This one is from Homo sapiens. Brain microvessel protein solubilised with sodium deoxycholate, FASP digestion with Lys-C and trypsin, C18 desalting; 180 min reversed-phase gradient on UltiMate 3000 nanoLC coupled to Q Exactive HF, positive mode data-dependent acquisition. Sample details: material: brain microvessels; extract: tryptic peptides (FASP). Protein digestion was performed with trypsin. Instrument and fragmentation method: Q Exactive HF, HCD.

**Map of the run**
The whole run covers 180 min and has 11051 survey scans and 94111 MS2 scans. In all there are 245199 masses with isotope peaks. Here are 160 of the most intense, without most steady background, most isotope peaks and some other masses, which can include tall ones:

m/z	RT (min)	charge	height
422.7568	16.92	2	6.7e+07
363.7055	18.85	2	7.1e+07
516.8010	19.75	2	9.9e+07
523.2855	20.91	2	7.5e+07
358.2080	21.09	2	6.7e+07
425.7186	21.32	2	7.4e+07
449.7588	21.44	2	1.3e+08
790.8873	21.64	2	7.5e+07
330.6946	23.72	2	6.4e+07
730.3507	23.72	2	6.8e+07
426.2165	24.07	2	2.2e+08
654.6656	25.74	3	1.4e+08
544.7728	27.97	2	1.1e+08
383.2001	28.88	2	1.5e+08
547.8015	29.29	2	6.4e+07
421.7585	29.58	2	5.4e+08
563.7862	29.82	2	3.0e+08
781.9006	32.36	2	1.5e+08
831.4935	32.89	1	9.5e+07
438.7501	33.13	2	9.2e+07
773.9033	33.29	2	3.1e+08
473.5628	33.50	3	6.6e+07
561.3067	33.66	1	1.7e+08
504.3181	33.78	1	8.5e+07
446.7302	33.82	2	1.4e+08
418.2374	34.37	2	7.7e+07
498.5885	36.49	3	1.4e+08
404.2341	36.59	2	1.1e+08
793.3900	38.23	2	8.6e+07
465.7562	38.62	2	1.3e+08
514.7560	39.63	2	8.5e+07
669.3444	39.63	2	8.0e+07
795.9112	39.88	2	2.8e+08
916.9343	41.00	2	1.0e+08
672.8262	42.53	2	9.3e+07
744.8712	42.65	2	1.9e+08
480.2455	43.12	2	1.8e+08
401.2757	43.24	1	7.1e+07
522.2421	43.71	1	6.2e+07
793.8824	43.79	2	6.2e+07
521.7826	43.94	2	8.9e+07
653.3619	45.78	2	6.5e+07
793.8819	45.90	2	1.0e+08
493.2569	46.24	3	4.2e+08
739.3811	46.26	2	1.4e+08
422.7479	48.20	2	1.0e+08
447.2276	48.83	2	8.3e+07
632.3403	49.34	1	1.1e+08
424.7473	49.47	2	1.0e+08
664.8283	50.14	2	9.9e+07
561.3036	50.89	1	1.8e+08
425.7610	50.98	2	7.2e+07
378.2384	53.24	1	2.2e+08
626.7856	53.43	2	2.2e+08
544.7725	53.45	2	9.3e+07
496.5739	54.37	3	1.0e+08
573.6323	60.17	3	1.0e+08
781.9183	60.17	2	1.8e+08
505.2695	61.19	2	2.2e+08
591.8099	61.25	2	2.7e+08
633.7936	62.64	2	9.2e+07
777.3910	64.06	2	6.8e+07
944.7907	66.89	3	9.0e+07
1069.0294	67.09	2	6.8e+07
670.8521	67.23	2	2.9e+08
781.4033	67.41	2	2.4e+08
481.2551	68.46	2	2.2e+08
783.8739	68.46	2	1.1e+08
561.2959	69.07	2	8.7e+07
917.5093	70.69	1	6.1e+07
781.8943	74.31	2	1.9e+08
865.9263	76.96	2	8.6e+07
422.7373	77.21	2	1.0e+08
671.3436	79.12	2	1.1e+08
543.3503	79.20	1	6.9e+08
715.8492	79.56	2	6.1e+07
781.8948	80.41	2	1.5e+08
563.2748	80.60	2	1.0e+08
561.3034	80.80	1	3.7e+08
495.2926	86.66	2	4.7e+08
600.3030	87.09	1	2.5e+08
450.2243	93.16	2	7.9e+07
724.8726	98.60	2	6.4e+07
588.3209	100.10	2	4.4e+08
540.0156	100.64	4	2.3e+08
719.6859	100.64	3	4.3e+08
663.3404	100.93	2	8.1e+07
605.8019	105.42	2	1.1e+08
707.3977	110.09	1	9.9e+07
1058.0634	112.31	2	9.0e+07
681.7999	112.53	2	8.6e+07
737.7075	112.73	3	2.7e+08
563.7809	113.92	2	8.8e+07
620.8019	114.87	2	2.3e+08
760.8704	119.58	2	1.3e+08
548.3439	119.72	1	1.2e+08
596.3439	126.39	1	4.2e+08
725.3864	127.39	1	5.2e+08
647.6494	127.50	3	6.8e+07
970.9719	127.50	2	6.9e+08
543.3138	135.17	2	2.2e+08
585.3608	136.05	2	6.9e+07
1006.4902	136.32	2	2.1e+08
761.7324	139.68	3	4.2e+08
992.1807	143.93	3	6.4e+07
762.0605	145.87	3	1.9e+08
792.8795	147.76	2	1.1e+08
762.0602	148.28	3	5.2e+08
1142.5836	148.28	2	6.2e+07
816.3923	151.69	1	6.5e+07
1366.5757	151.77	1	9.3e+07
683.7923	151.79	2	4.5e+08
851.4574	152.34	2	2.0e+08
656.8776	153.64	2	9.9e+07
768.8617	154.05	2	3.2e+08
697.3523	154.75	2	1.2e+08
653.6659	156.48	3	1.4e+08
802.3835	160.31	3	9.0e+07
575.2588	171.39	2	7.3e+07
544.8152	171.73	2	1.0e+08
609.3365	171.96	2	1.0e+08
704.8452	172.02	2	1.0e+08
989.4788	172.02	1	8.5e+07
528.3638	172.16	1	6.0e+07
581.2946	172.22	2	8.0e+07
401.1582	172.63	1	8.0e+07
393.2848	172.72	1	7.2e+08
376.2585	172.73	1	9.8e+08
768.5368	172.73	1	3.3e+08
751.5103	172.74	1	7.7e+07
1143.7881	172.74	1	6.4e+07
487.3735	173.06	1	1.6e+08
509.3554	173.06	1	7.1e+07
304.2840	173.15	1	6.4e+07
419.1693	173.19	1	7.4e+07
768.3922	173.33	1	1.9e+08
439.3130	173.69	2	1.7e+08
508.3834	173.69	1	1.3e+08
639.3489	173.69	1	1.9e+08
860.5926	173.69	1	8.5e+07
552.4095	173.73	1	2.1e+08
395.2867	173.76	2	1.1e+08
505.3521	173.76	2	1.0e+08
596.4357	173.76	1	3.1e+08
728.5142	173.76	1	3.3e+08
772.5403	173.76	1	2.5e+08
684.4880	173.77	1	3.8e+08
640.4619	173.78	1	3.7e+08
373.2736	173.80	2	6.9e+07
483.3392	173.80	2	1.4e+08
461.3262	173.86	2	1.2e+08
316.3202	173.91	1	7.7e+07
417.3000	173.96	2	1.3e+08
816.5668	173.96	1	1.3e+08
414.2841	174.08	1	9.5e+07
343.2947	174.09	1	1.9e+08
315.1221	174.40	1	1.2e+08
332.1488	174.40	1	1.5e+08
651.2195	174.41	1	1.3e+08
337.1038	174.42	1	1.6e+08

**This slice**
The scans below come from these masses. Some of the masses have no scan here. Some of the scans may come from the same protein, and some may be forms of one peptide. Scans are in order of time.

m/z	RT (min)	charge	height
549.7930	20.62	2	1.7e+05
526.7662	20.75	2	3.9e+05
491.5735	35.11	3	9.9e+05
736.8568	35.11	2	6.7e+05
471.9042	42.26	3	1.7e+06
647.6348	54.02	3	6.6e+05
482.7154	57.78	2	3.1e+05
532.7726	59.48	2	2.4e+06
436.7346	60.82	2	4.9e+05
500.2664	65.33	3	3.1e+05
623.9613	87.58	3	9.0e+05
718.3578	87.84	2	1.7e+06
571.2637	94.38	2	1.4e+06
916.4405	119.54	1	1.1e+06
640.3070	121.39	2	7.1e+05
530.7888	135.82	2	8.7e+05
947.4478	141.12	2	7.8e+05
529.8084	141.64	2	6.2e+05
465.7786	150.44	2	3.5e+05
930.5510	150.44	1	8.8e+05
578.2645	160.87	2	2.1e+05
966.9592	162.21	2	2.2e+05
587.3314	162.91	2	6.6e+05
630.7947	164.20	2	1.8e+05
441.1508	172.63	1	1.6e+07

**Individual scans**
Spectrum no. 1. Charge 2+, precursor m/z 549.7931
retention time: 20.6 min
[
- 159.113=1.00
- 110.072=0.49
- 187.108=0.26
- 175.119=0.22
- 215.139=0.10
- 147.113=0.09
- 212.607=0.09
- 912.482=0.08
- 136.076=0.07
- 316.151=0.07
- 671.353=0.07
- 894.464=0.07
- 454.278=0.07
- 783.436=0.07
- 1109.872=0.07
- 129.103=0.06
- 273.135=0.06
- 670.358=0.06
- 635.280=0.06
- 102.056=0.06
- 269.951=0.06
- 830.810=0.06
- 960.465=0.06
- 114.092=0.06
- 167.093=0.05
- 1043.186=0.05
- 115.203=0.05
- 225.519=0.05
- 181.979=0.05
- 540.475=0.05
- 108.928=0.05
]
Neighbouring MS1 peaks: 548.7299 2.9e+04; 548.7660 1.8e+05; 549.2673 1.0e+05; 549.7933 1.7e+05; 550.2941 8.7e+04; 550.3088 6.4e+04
Rank 1: SVELTDGHIK [very high]
Matched peaks:
mz,ion
147.113,y1
454.278,y4
670.358,y6
783.436,y7
912.482,y8
187.108,b2
316.151,b3
129.103,y1-H2O
894.464,y8-H2O
159.113,a2
215.139,LT internal
102.056,Imm-E
110.072,Imm-H

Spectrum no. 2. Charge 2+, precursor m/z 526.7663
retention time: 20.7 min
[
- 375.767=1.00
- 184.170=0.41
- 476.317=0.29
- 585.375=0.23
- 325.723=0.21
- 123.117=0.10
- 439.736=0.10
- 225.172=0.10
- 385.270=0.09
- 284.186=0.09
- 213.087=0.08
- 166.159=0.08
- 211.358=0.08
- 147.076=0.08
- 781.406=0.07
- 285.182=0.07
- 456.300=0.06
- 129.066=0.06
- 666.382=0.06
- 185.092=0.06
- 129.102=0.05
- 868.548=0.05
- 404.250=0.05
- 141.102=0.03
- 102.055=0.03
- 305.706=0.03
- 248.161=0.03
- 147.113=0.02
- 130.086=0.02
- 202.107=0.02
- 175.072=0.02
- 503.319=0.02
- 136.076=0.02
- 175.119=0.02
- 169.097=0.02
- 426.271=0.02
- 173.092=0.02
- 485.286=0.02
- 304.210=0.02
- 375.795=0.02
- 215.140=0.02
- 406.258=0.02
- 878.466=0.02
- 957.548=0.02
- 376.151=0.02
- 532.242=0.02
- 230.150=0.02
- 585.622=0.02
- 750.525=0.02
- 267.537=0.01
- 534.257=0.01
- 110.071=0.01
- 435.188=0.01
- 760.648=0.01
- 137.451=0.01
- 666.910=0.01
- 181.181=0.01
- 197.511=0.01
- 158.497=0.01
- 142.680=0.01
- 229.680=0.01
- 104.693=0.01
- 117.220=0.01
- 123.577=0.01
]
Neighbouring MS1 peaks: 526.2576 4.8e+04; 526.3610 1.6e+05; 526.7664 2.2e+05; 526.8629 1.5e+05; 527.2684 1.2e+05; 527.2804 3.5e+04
Rank 1: SSPDYVGVTK [high]
Matched peaks:
mz,ion
147.113,y1
248.161,y2
404.250,y4
503.319,y5
666.382,y6
781.406,y7
878.466,y8
439.736,y8++
175.072,b2
129.102,y1-H2O
130.086,y1-NH3
230.150,y2-H2O
147.076,a2
136.076,Imm-Y

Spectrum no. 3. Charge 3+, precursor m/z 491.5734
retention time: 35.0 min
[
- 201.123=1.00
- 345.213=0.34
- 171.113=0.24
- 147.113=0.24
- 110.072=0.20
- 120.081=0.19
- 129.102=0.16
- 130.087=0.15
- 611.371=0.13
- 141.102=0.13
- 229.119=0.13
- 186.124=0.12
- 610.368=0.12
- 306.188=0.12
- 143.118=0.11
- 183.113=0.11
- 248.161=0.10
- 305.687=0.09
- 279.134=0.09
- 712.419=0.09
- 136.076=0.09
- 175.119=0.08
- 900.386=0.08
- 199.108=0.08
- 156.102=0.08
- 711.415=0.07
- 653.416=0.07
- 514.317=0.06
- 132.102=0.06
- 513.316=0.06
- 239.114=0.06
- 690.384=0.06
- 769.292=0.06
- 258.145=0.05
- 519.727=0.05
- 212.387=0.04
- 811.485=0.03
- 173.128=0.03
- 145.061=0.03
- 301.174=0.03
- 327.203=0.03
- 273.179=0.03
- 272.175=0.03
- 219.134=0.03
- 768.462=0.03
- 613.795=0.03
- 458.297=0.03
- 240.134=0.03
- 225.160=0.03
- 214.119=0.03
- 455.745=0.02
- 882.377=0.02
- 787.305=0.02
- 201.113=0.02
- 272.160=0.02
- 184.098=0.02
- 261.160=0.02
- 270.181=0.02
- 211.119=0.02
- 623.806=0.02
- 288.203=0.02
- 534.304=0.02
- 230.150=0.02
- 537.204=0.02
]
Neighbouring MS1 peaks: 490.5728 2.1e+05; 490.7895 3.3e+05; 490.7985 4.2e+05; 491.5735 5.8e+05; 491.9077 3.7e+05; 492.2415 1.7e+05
Rank 1: DLGSGDTHTMIPTK [high]
Matched peaks:
mz,ion
147.113,y1
248.161,y2
345.213,y3
458.297,y4
690.384,y6
229.119,b2
129.102,y1-H2O
130.087,y1-NH3
230.150,y2-H2O
327.203,y3-H2O
455.745,y8-H2O++
613.795,y12-H2O++
201.123,a2
258.145,a3
143.118,LG-CO internal
145.061,GS internal
171.113,LG internal
199.108,PT internal
211.119,TH-CO internal
239.114,TH internal
110.072,Imm-H

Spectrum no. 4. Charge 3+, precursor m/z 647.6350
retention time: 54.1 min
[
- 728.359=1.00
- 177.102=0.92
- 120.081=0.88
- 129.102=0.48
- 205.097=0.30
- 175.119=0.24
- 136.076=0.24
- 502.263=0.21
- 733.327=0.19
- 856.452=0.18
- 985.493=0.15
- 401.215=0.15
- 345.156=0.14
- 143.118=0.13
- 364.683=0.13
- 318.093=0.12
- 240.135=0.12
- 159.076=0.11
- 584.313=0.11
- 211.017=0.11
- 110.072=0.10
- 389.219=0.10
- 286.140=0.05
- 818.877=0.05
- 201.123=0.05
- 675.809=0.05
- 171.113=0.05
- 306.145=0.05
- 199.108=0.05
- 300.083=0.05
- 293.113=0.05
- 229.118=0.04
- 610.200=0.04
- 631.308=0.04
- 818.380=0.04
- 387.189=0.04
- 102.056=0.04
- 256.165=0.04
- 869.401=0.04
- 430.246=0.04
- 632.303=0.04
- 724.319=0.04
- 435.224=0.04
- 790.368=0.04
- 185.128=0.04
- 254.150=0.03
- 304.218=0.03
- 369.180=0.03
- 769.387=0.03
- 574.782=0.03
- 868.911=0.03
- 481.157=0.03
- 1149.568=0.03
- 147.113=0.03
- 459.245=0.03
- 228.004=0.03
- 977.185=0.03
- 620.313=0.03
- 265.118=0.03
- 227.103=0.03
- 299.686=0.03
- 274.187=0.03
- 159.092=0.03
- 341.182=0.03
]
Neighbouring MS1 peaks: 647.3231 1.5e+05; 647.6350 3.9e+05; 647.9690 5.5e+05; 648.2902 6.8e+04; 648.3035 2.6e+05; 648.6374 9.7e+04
Rank 1: GFTGIDSDYEKPETPER [very high]
Matched peaks:
mz,ion
175.119,y1
401.215,y3
502.263,y4
631.308,y5
728.359,y6
364.683,y6++
856.452,y7
985.493,y8
574.782,y9++
632.303,y10++
675.809,y11++
733.327,y12++
818.380,y14++
868.911,y15++
205.097,b2
306.145,b3
724.319,y12-H2O++
345.156,b4-H2O
177.102,a2
143.118,GI-CO internal
159.076,TG internal
171.113,GI internal
199.108,TP internal
201.123,ID-CO internal
227.103,PE internal
229.118,ID internal
265.118,YE-CO internal
286.140,GID internal
293.113,YE internal
300.083,DSD-H2O internal
318.093,DSD internal
387.189,TGID internal
481.157,DSDY internal
102.056,Imm-E
120.081,Imm-F
136.076,Imm-Y
818.877,y14++ 13C

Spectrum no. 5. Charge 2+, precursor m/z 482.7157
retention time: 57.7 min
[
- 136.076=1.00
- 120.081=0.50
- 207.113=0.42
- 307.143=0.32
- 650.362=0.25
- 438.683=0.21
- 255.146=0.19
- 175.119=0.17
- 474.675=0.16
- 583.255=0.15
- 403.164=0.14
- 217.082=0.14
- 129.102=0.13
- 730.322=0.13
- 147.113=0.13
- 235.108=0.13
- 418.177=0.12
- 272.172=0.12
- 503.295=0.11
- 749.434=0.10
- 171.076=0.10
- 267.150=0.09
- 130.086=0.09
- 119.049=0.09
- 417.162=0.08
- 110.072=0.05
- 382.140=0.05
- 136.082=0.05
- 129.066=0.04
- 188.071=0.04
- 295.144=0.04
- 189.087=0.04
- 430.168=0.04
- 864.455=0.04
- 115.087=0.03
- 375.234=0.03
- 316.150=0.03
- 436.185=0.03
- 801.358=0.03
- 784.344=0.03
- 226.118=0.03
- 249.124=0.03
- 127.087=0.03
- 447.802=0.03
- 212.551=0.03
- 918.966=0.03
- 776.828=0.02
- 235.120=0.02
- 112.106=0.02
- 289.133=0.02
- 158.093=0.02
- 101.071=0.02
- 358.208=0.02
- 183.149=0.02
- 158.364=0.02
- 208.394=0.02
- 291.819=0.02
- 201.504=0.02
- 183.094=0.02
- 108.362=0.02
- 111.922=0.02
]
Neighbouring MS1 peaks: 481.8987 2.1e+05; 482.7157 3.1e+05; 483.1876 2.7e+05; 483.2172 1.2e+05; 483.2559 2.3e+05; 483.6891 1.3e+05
Rank 1: YAFFEC(+57.02)K [very high]
Matched peaks:
mz,ion
147.113,y1
307.143,y2
436.185,y3
583.255,y4
730.322,y5
801.358,y6
235.108,b2
129.102,y1-H2O
130.086,y1-NH3
289.133,y2-H2O
418.177,y3-H2O
207.113,a2
267.150,FF-CO internal
295.144,FF internal
120.081,Imm-F
136.076,Imm-Y
Probably co-isolated: TDVFQSLR (2+), giving y1 175.119, b2 217.082, b3 316.150, y3 375.234, y4 503.295, y5 650.362, y6 749.434, y7 864.455

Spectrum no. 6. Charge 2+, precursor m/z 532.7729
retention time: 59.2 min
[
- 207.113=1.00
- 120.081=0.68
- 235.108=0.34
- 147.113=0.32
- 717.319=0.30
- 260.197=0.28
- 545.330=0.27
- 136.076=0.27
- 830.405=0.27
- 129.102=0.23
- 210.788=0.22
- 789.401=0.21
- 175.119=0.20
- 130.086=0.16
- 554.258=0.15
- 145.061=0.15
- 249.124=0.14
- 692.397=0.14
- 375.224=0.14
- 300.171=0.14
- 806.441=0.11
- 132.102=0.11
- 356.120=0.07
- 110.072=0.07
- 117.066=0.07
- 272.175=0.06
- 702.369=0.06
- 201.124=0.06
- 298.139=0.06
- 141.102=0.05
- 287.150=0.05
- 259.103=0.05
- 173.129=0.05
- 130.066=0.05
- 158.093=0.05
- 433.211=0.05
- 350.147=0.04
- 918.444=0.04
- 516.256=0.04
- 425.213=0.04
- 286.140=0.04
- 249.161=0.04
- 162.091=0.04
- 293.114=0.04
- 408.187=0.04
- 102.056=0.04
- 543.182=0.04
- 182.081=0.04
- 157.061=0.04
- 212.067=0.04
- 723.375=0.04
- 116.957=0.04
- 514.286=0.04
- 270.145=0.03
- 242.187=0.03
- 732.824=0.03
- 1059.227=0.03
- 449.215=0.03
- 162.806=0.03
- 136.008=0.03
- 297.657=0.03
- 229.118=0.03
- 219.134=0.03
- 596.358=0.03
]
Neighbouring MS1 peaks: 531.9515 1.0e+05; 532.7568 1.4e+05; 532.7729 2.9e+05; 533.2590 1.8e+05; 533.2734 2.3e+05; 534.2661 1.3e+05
Rank 1: SGNNFGLDLK [very high]
Matched peaks:
mz,ion
147.113,y1
260.197,y2
375.224,y3
545.330,y5
692.397,y6
806.441,y7
145.061,b2
259.103,b3
129.102,y1-H2O
130.086,y1-NH3
242.187,y2-H2O
356.120,b4-NH3
117.066,a2
286.140,GLD internal
433.211,FGLD internal
120.081,Imm-F

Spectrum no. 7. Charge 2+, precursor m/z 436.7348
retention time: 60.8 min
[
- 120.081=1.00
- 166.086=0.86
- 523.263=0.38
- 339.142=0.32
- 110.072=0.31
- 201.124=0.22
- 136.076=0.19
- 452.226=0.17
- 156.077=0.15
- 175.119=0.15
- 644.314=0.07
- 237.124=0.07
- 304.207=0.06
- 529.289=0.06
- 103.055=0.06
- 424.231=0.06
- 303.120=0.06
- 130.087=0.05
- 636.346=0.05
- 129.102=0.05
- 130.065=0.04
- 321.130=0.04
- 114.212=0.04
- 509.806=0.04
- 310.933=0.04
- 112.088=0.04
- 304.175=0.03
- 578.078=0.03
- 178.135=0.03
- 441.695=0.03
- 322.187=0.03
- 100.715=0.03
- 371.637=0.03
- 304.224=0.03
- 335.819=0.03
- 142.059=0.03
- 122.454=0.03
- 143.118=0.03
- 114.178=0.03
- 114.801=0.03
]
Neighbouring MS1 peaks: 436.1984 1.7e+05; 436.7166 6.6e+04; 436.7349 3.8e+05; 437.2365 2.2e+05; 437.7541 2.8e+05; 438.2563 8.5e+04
Rank 1: NSHIAIAF [very high]
Matched peaks:
mz,ion
166.086,y1
237.124,y2
339.142,b3
452.226,b4
523.263,b5
636.346,b6
321.130,b3-H2O
424.231,a4
322.187,HIA internal
110.072,Imm-H
120.081,Imm-F

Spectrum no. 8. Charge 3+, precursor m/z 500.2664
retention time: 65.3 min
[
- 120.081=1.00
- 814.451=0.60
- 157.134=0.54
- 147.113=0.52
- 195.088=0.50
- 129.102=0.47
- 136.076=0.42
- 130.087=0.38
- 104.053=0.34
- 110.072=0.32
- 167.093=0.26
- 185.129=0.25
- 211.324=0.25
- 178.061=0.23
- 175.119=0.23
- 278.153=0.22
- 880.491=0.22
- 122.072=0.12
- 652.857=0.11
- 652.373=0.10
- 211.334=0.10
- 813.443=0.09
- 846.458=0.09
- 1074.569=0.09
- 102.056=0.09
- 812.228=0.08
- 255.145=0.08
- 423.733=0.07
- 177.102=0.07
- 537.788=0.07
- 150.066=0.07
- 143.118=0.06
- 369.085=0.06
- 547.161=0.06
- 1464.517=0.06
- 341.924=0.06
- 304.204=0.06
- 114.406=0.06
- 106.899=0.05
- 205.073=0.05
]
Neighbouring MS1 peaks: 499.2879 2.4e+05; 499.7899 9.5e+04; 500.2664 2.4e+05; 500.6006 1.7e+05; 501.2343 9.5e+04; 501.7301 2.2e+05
Rank 1: GHGLRPLDVEFMK [high]
Matched peaks:
mz,ion
147.113,y1
278.153,y2
652.857,y11++
195.088,b2
846.458,b8
423.733,b8++
1074.569,b10
537.788,b10++
129.102,y1-H2O
130.087,y1-NH3
167.093,a2
102.056,Imm-E
104.053,Imm-M
110.072,Imm-H
120.081,Imm-F

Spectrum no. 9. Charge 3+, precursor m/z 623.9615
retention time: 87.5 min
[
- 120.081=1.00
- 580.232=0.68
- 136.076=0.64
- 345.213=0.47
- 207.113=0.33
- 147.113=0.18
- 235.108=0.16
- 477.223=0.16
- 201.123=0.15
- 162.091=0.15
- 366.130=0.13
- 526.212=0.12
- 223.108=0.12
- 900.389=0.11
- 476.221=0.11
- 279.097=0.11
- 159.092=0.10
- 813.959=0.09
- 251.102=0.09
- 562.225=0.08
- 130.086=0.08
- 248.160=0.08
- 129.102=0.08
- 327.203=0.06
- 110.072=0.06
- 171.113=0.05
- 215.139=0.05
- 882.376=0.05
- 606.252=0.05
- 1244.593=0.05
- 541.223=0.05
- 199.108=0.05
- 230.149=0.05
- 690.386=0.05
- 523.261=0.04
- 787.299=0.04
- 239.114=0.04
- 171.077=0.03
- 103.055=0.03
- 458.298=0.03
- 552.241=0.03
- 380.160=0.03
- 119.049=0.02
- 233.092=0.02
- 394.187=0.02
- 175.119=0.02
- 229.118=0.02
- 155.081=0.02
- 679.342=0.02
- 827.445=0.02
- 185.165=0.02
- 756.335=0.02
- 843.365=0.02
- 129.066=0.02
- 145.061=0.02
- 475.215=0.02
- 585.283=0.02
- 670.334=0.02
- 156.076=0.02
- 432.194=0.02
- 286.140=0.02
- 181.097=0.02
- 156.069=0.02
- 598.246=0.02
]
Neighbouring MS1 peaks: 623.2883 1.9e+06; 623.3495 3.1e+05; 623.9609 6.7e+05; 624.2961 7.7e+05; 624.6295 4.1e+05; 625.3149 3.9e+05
Compared with scan 3, this peptide measures about 397.16 Da heavier. The peaks in common include that scan's y1, y2, y3, y4 and y6.
Rank 1: FSYDLGSGDTHTMIPTK [very high]
Matched peaks:
mz,ion
147.113,y1
248.160,y2
345.213,y3
458.298,y4
690.386,y6
827.445,y7
1244.593,y12
679.342,y13++
235.108,b2
129.102,y1-H2O
130.086,y1-NH3
230.149,y2-H2O
327.203,y3-H2O
585.283,y11-H2O++
670.334,y13-H2O++
380.160,b3-H2O
207.113,a2
145.061,GS internal
171.113,LG internal
181.097,PT-H2O internal
199.108,PT internal
201.123,DL-CO internal
223.108,SY-CO internal
229.118,DL internal
233.092,SY-H2O internal
239.114,TH internal
251.102,SY internal
279.097,YD internal
286.140,DLG internal
366.130,SYD internal
110.072,Imm-H
120.081,Imm-F
136.076,Imm-Y

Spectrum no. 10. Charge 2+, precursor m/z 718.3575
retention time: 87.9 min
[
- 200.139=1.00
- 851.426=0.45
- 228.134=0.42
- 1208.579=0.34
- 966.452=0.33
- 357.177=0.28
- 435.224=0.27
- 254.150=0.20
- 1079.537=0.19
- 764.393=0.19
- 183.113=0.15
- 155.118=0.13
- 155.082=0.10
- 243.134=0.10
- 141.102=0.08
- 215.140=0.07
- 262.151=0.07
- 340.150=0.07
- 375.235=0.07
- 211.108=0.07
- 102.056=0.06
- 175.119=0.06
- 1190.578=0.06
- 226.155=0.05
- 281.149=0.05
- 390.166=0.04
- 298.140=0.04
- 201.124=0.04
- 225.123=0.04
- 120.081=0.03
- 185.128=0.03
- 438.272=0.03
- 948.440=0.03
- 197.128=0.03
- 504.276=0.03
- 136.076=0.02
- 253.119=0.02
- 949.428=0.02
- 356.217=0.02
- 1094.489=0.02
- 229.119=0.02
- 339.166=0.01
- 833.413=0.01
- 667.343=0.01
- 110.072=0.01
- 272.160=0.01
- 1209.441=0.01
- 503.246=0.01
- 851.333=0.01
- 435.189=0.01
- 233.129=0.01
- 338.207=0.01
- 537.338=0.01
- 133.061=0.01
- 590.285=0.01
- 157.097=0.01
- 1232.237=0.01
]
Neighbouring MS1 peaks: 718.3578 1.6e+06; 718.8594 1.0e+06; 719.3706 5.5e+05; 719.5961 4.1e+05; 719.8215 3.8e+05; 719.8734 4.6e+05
Rank 1: NIEIDSPYEISR [very high]
Matched peaks:
mz,ion
175.119,y1
262.151,y2
375.235,y3
504.276,y4
667.343,y5
764.393,y6
851.426,y7
966.452,y8
1079.537,y9
1208.579,y10
228.134,b2
357.177,b3
833.413,y7-H2O
948.440,y8-H2O
949.428,y8-NH3
1190.578,y10-H2O
211.108,b2-NH3
339.166,b3-H2O
340.150,b3-NH3
200.139,a2
183.113,IS-H2O internal
201.124,IS internal
215.140,IE-CO internal
225.123,IE-H2O internal
229.119,ID internal
243.134,IE internal
338.207,IEI-H2O internal
356.217,IEI internal
390.166,PYE internal
590.285,PYEIS internal
102.056,Imm-E
136.076,Imm-Y

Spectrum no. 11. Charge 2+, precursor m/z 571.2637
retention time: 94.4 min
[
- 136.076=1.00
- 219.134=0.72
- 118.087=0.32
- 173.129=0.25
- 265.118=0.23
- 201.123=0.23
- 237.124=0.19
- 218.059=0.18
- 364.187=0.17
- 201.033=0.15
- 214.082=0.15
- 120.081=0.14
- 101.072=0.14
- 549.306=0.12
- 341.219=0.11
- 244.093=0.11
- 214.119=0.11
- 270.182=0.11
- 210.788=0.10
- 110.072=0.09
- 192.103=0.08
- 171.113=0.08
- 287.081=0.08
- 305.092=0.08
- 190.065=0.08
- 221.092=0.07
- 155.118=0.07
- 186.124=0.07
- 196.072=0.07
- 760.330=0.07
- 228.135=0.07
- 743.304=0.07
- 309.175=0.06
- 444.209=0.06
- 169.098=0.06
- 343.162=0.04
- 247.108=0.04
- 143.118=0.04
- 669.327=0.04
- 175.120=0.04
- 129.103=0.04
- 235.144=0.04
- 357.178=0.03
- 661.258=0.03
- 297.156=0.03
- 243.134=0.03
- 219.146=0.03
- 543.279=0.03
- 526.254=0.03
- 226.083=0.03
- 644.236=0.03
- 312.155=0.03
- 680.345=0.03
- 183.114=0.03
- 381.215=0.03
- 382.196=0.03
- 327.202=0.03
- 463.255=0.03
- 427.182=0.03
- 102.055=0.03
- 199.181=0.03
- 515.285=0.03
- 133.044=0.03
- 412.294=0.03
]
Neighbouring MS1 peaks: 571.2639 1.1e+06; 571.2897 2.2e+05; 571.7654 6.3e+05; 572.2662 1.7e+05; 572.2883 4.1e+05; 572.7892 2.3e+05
Rank 1: GC(+57.02)SLENVYTV [very high]
Matched peaks:
mz,ion
118.087,y1
219.134,y2
382.196,y3
218.059,b2
305.092,b3
661.258,b6
760.330,b7
201.123,y2-H2O
364.187,y3-H2O
463.255,y4-H2O
287.081,b3-H2O
644.236,b6-NH3
743.304,b7-NH3
190.065,a2
186.124,NV-CO internal
214.119,NV internal
226.083,EN-H2O internal
237.124,YT-CO internal
243.134,LE internal
244.093,EN internal
247.108,YT-H2O internal
265.118,YT internal
343.162,ENV internal
357.178,LEN internal
444.209,SLEN internal
102.055,Imm-E
133.044,Imm-C(cam)
136.076,Imm-Y

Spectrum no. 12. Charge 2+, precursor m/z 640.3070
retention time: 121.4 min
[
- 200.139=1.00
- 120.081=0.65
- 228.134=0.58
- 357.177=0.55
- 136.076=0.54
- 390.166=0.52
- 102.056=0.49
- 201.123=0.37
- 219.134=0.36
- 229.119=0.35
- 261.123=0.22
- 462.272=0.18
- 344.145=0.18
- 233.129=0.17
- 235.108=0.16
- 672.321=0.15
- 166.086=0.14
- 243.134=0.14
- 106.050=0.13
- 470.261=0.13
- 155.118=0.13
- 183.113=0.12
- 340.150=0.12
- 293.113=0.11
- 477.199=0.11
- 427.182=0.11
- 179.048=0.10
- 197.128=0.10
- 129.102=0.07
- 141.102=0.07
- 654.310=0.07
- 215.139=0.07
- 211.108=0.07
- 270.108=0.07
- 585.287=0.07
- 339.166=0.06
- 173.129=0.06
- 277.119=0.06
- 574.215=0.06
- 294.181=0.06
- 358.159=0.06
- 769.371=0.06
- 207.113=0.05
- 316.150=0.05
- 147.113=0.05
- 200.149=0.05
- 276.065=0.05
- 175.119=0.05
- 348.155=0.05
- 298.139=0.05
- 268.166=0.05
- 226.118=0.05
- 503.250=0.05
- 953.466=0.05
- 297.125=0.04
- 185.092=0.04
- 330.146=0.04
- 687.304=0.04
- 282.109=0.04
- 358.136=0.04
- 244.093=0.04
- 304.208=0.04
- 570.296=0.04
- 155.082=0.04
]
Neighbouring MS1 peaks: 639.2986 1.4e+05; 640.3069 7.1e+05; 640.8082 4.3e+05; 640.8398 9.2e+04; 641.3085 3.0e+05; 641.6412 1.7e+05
Compared with scan 10, this peptide measures about 156.10 Da lighter. Recurring here: scan 10's b2 and b3. Shifted by that mass: that scan's y2 to 106.050 (y1 here), y3 to 219.134 (y2 here).
Rank 1: NIEIDSPYEIS [very high]
Matched peaks:
mz,ion
106.050,y1
219.134,y2
228.134,b2
357.177,b3
470.261,b4
585.287,b5
672.321,b6
769.371,b7
201.123,y2-H2O
211.108,b2-NH3
339.166,b3-H2O
340.150,b3-NH3
654.310,b6-H2O
200.139,a2
185.092,SP internal
215.139,IE-CO internal
229.119,ID internal
233.129,PY-CO internal
243.134,IE internal
261.123,PY internal
293.113,YE internal
298.139,IDS-H2O internal
316.150,IDS internal
330.146,SPY-H2O internal
348.155,SPY internal
358.159,EID internal
390.166,PYE internal
477.199,SPYE internal
503.250,PYEI internal
102.056,Imm-E
136.076,Imm-Y

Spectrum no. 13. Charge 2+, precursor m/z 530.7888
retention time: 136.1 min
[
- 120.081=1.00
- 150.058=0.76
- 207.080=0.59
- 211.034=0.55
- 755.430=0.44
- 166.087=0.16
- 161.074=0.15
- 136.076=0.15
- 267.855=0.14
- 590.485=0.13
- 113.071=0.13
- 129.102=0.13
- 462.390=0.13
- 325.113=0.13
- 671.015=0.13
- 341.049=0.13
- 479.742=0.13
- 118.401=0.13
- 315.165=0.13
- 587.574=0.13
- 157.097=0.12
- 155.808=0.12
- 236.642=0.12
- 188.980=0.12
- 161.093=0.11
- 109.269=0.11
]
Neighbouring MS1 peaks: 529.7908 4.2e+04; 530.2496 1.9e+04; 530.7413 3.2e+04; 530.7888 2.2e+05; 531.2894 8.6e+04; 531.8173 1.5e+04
Rank 1: KADILDVVGM [high]
Matched peaks:
mz,ion
150.058,y1
207.080,y2
315.165,b3
755.430,b7

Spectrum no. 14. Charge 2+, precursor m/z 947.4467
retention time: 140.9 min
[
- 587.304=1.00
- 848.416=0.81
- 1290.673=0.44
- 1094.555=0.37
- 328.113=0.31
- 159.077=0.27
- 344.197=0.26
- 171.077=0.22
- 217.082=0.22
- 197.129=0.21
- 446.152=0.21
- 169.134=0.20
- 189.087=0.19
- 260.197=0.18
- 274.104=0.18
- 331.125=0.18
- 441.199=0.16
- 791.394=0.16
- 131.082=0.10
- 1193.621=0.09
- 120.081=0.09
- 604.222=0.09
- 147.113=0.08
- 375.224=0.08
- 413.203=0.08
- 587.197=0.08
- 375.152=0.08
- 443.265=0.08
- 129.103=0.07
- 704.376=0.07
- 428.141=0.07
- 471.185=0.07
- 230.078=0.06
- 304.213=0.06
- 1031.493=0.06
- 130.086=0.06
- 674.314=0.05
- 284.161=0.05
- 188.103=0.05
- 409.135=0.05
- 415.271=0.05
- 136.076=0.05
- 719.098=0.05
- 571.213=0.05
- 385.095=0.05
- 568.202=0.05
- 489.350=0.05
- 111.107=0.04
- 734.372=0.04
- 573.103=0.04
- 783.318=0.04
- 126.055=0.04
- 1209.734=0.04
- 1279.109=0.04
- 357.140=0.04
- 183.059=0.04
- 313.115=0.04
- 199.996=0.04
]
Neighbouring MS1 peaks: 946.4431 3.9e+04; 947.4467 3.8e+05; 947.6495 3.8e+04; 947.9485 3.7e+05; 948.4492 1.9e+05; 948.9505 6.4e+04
Rank 1: SADTNDPVFVGGFPDDLK [very high]
Matched peaks:
mz,ion
147.113,y1
260.197,y2
375.224,y3
587.304,y5
734.372,y6
791.394,y7
848.416,y8
1094.555,y10
1193.621,y11
1290.673,y12
159.077,b2
274.104,b3
375.152,b4
604.222,b6
129.103,y1-H2O
130.086,y1-NH3
357.140,b4-H2O
471.185,b5-H2O
587.197,b6-NH3
783.318,b8-NH3
131.082,a2
169.134,PV-CO internal
189.087,DT-CO internal
197.129,PV internal
217.082,DT internal
230.078,ND internal
313.115,DTN-H2O internal
328.113,PDD internal
331.125,DTN internal
344.197,PVF internal
441.199,PDDL internal
443.265,PVFV internal
446.152,DTND internal
120.081,Imm-F

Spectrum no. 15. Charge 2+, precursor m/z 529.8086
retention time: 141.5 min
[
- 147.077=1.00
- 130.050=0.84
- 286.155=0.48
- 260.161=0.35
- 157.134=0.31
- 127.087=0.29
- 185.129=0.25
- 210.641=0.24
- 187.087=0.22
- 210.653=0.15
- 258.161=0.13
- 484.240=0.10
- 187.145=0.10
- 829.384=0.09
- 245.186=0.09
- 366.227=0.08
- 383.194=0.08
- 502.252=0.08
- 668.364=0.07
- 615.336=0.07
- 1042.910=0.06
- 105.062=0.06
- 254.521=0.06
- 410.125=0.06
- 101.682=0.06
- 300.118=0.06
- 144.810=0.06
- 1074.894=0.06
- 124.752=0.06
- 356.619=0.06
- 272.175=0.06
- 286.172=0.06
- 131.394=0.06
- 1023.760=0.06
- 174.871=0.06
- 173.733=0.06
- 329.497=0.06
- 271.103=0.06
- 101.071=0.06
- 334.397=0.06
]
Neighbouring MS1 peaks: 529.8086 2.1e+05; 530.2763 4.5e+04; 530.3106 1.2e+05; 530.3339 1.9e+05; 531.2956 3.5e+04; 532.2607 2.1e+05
Rank 1: ALTSEIALLQ [very high]
Matched peaks:
mz,ion
147.077,y1
260.161,y2
185.129,b2
502.252,b5
615.336,b6
130.050,y1-NH3
484.240,b5-H2O
668.364,b7-H2O
157.134,a2
101.071,Imm-Q

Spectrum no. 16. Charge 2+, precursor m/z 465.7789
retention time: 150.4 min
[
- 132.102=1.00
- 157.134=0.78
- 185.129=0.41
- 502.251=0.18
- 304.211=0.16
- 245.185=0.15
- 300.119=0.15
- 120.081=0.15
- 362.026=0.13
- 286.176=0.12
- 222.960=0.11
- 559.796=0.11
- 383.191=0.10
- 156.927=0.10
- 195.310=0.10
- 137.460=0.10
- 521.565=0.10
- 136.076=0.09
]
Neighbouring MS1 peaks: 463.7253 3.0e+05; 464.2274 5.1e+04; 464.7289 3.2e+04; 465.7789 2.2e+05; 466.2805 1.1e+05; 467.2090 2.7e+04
Compared with scan 15, this peptide measures about 128.06 Da lighter. The peaks in common include scan 15's b2 and b5. Moved by the same mass: that scan's y2 to 132.102 (y1 here).
Rank 1: ALTSEIALL [very high]
Matched peaks:
mz,ion
132.102,y1
245.185,y2
185.129,b2
286.176,b3
502.251,b5
157.134,a2

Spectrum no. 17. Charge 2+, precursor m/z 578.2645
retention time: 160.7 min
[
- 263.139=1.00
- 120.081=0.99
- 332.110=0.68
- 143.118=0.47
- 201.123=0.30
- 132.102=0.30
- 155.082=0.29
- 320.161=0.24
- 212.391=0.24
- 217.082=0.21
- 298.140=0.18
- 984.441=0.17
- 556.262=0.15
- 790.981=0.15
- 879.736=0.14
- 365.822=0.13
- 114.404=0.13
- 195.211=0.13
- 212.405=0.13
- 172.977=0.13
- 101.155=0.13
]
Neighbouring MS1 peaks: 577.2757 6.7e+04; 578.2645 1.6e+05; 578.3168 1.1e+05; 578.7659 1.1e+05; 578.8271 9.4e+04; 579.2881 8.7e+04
Rank 1: SEDLLDYGPF [moderate]
Matched peaks:
mz,ion
263.139,y2
320.161,y3
217.082,b2
332.110,b3
155.082,GP internal
120.081,Imm-F

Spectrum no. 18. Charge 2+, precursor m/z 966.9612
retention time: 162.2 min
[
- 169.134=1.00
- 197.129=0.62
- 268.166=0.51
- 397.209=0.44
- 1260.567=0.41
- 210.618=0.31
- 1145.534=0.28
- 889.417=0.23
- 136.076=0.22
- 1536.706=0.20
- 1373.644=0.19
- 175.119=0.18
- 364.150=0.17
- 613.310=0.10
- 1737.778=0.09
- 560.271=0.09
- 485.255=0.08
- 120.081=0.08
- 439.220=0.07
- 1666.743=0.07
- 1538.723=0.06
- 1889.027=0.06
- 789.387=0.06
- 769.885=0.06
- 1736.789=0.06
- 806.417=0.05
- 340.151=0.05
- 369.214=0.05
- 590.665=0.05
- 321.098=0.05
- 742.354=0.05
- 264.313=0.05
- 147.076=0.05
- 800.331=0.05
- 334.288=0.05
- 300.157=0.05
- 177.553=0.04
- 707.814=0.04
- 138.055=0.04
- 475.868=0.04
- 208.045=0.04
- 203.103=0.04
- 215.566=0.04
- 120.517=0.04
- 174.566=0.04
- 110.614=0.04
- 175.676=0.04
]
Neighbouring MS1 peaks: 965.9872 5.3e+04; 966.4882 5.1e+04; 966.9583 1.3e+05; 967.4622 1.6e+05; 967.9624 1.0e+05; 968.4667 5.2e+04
Rank 1: PVAEYIDQQFEQYFR [very high]
Matched peaks:
mz,ion
175.119,y1
485.255,y3
613.310,y4
742.354,y5
889.417,y6
1145.534,y8
1260.567,y9
1373.644,y10
1536.706,y11
1736.789,y13
197.129,b2
268.166,b3
397.209,b4
560.271,b5
169.134,a2
369.214,a4
300.157,VAE internal
364.150,AEY internal
120.081,Imm-F
136.076,Imm-Y
1737.778,y13 13C

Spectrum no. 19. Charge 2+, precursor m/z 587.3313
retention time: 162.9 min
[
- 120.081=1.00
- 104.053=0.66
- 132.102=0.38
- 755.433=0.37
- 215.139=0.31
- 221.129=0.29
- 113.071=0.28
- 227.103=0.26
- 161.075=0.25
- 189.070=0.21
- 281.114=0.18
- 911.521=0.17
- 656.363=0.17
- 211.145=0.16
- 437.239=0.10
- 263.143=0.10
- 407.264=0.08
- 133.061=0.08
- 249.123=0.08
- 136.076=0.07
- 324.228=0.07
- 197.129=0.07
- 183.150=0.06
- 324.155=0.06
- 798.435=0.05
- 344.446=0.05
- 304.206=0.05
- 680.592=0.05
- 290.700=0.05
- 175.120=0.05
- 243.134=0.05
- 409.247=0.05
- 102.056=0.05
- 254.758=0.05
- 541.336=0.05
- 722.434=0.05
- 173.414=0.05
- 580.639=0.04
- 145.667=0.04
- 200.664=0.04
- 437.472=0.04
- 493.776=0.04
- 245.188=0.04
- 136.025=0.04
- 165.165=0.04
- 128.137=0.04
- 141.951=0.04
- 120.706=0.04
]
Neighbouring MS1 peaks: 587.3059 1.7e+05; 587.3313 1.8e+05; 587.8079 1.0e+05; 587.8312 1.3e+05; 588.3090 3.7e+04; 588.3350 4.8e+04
Rank 1: KADILDVVGML [very high]
Matched peaks:
mz,ion
132.102,y1
263.143,y2
541.336,b5
656.363,b6
755.433,b7
911.521,b9
104.053,Imm-M

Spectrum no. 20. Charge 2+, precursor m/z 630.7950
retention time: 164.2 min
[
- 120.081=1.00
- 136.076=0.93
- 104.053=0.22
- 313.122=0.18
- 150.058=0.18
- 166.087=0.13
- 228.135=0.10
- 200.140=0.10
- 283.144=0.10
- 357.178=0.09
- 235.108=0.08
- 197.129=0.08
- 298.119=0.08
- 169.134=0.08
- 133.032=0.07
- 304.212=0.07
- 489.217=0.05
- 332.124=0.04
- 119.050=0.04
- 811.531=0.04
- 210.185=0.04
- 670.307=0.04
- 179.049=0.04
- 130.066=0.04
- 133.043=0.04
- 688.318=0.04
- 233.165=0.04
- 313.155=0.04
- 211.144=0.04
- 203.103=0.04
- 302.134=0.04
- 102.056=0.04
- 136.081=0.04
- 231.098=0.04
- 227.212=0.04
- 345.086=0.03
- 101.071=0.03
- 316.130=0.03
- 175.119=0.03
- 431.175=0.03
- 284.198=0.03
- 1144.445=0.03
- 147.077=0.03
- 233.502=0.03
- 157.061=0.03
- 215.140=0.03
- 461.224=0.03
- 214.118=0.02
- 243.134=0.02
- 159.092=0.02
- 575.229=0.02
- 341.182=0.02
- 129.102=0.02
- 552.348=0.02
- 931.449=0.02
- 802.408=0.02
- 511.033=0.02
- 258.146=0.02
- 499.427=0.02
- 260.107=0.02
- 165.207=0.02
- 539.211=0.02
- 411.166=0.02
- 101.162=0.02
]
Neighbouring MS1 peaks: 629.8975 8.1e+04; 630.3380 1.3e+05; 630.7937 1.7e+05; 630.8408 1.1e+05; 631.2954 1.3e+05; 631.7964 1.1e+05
Rank 1: TEAESGLLFYM [high]
Matched peaks:
mz,ion
150.058,y1
313.122,y2
231.098,b2
302.134,b3
431.175,b4
575.229,b6
688.318,b7
670.307,b7-H2O
203.103,a2
258.146,SGL internal
284.198,GLL internal
102.056,Imm-E
104.053,Imm-M
120.081,Imm-F
136.076,Imm-Y

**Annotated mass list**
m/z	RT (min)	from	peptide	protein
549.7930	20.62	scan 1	SVELTDGHIK	LAMA2
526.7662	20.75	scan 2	SSPDYVGVTK	LAMA2
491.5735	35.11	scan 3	DLGSGDTHTMIPTK	LAMA2
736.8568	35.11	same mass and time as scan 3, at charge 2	DLGSGDTHTMIPTK	LAMA2
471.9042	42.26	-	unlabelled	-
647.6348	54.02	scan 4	GFTGIDSDYEKPETPER	PAPSS2
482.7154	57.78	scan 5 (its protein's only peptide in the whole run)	YAFFEC(+57.02)K	COA5 (rests on one peptide)
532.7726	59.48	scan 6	SGNNFGLDLK	LAMA2
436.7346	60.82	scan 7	NSHIAIAF	LAMA2
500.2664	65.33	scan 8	GHGLRPLDVEFMK	SEPTIN4
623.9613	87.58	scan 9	FSYDLGSGDTHTMIPTK	LAMA2
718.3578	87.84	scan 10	NIEIDSPYEISR	RPN1
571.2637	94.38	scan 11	GC(+57.02)SLENVYTV	LAMA2
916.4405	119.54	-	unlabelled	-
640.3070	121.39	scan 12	NIEIDSPYEIS	RPN1
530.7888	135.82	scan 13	KADILDVVGM	LAMA2
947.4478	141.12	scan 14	SADTNDPVFVGGFPDDLK	LAMA2
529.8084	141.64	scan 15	ALTSEIALLQ	RPN1
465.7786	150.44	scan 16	ALTSEIALL	RPN1
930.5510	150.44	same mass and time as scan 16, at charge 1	ALTSEIALL	RPN1
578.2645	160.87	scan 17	SEDLLDYGPF (uncertain)	RPN1, if the peptide is right
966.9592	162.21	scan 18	PVAEYIDQQFEQYFR	SEPTIN4
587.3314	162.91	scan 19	KADILDVVGML	LAMA2
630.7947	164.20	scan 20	TEAESGLLFYM	LAMA2
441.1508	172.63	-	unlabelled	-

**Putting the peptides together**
- Scans 1, 2, 3, 6, 7, 9, 11, 13, 14, 19 and 20: 11 peptides of Laminin subunit alpha-2 (LAMA2, P24043). These scans cover residues 2390-2399, 2454-2463, 2510-2529, 2771-2778, 2795-2805, 2825-2841, 2875-2885 and 3057-3074 of its 3122 residues.
- Scans 8 and 18: 2 peptides of Septin-4 (SEPTIN4, O43236). These scans cover residues 224-238 and 264-276 of its 478 residues.
- Scans 10, 12, 15 and 16: 4 peptides of Dolichyl-diphosphooligosaccharide--protein glycosyltransferase subunit 1 (RPN1, P04843). These scans cover residues 380-391 and 525-534 of its 607 residues. Scan 17 may belong here too.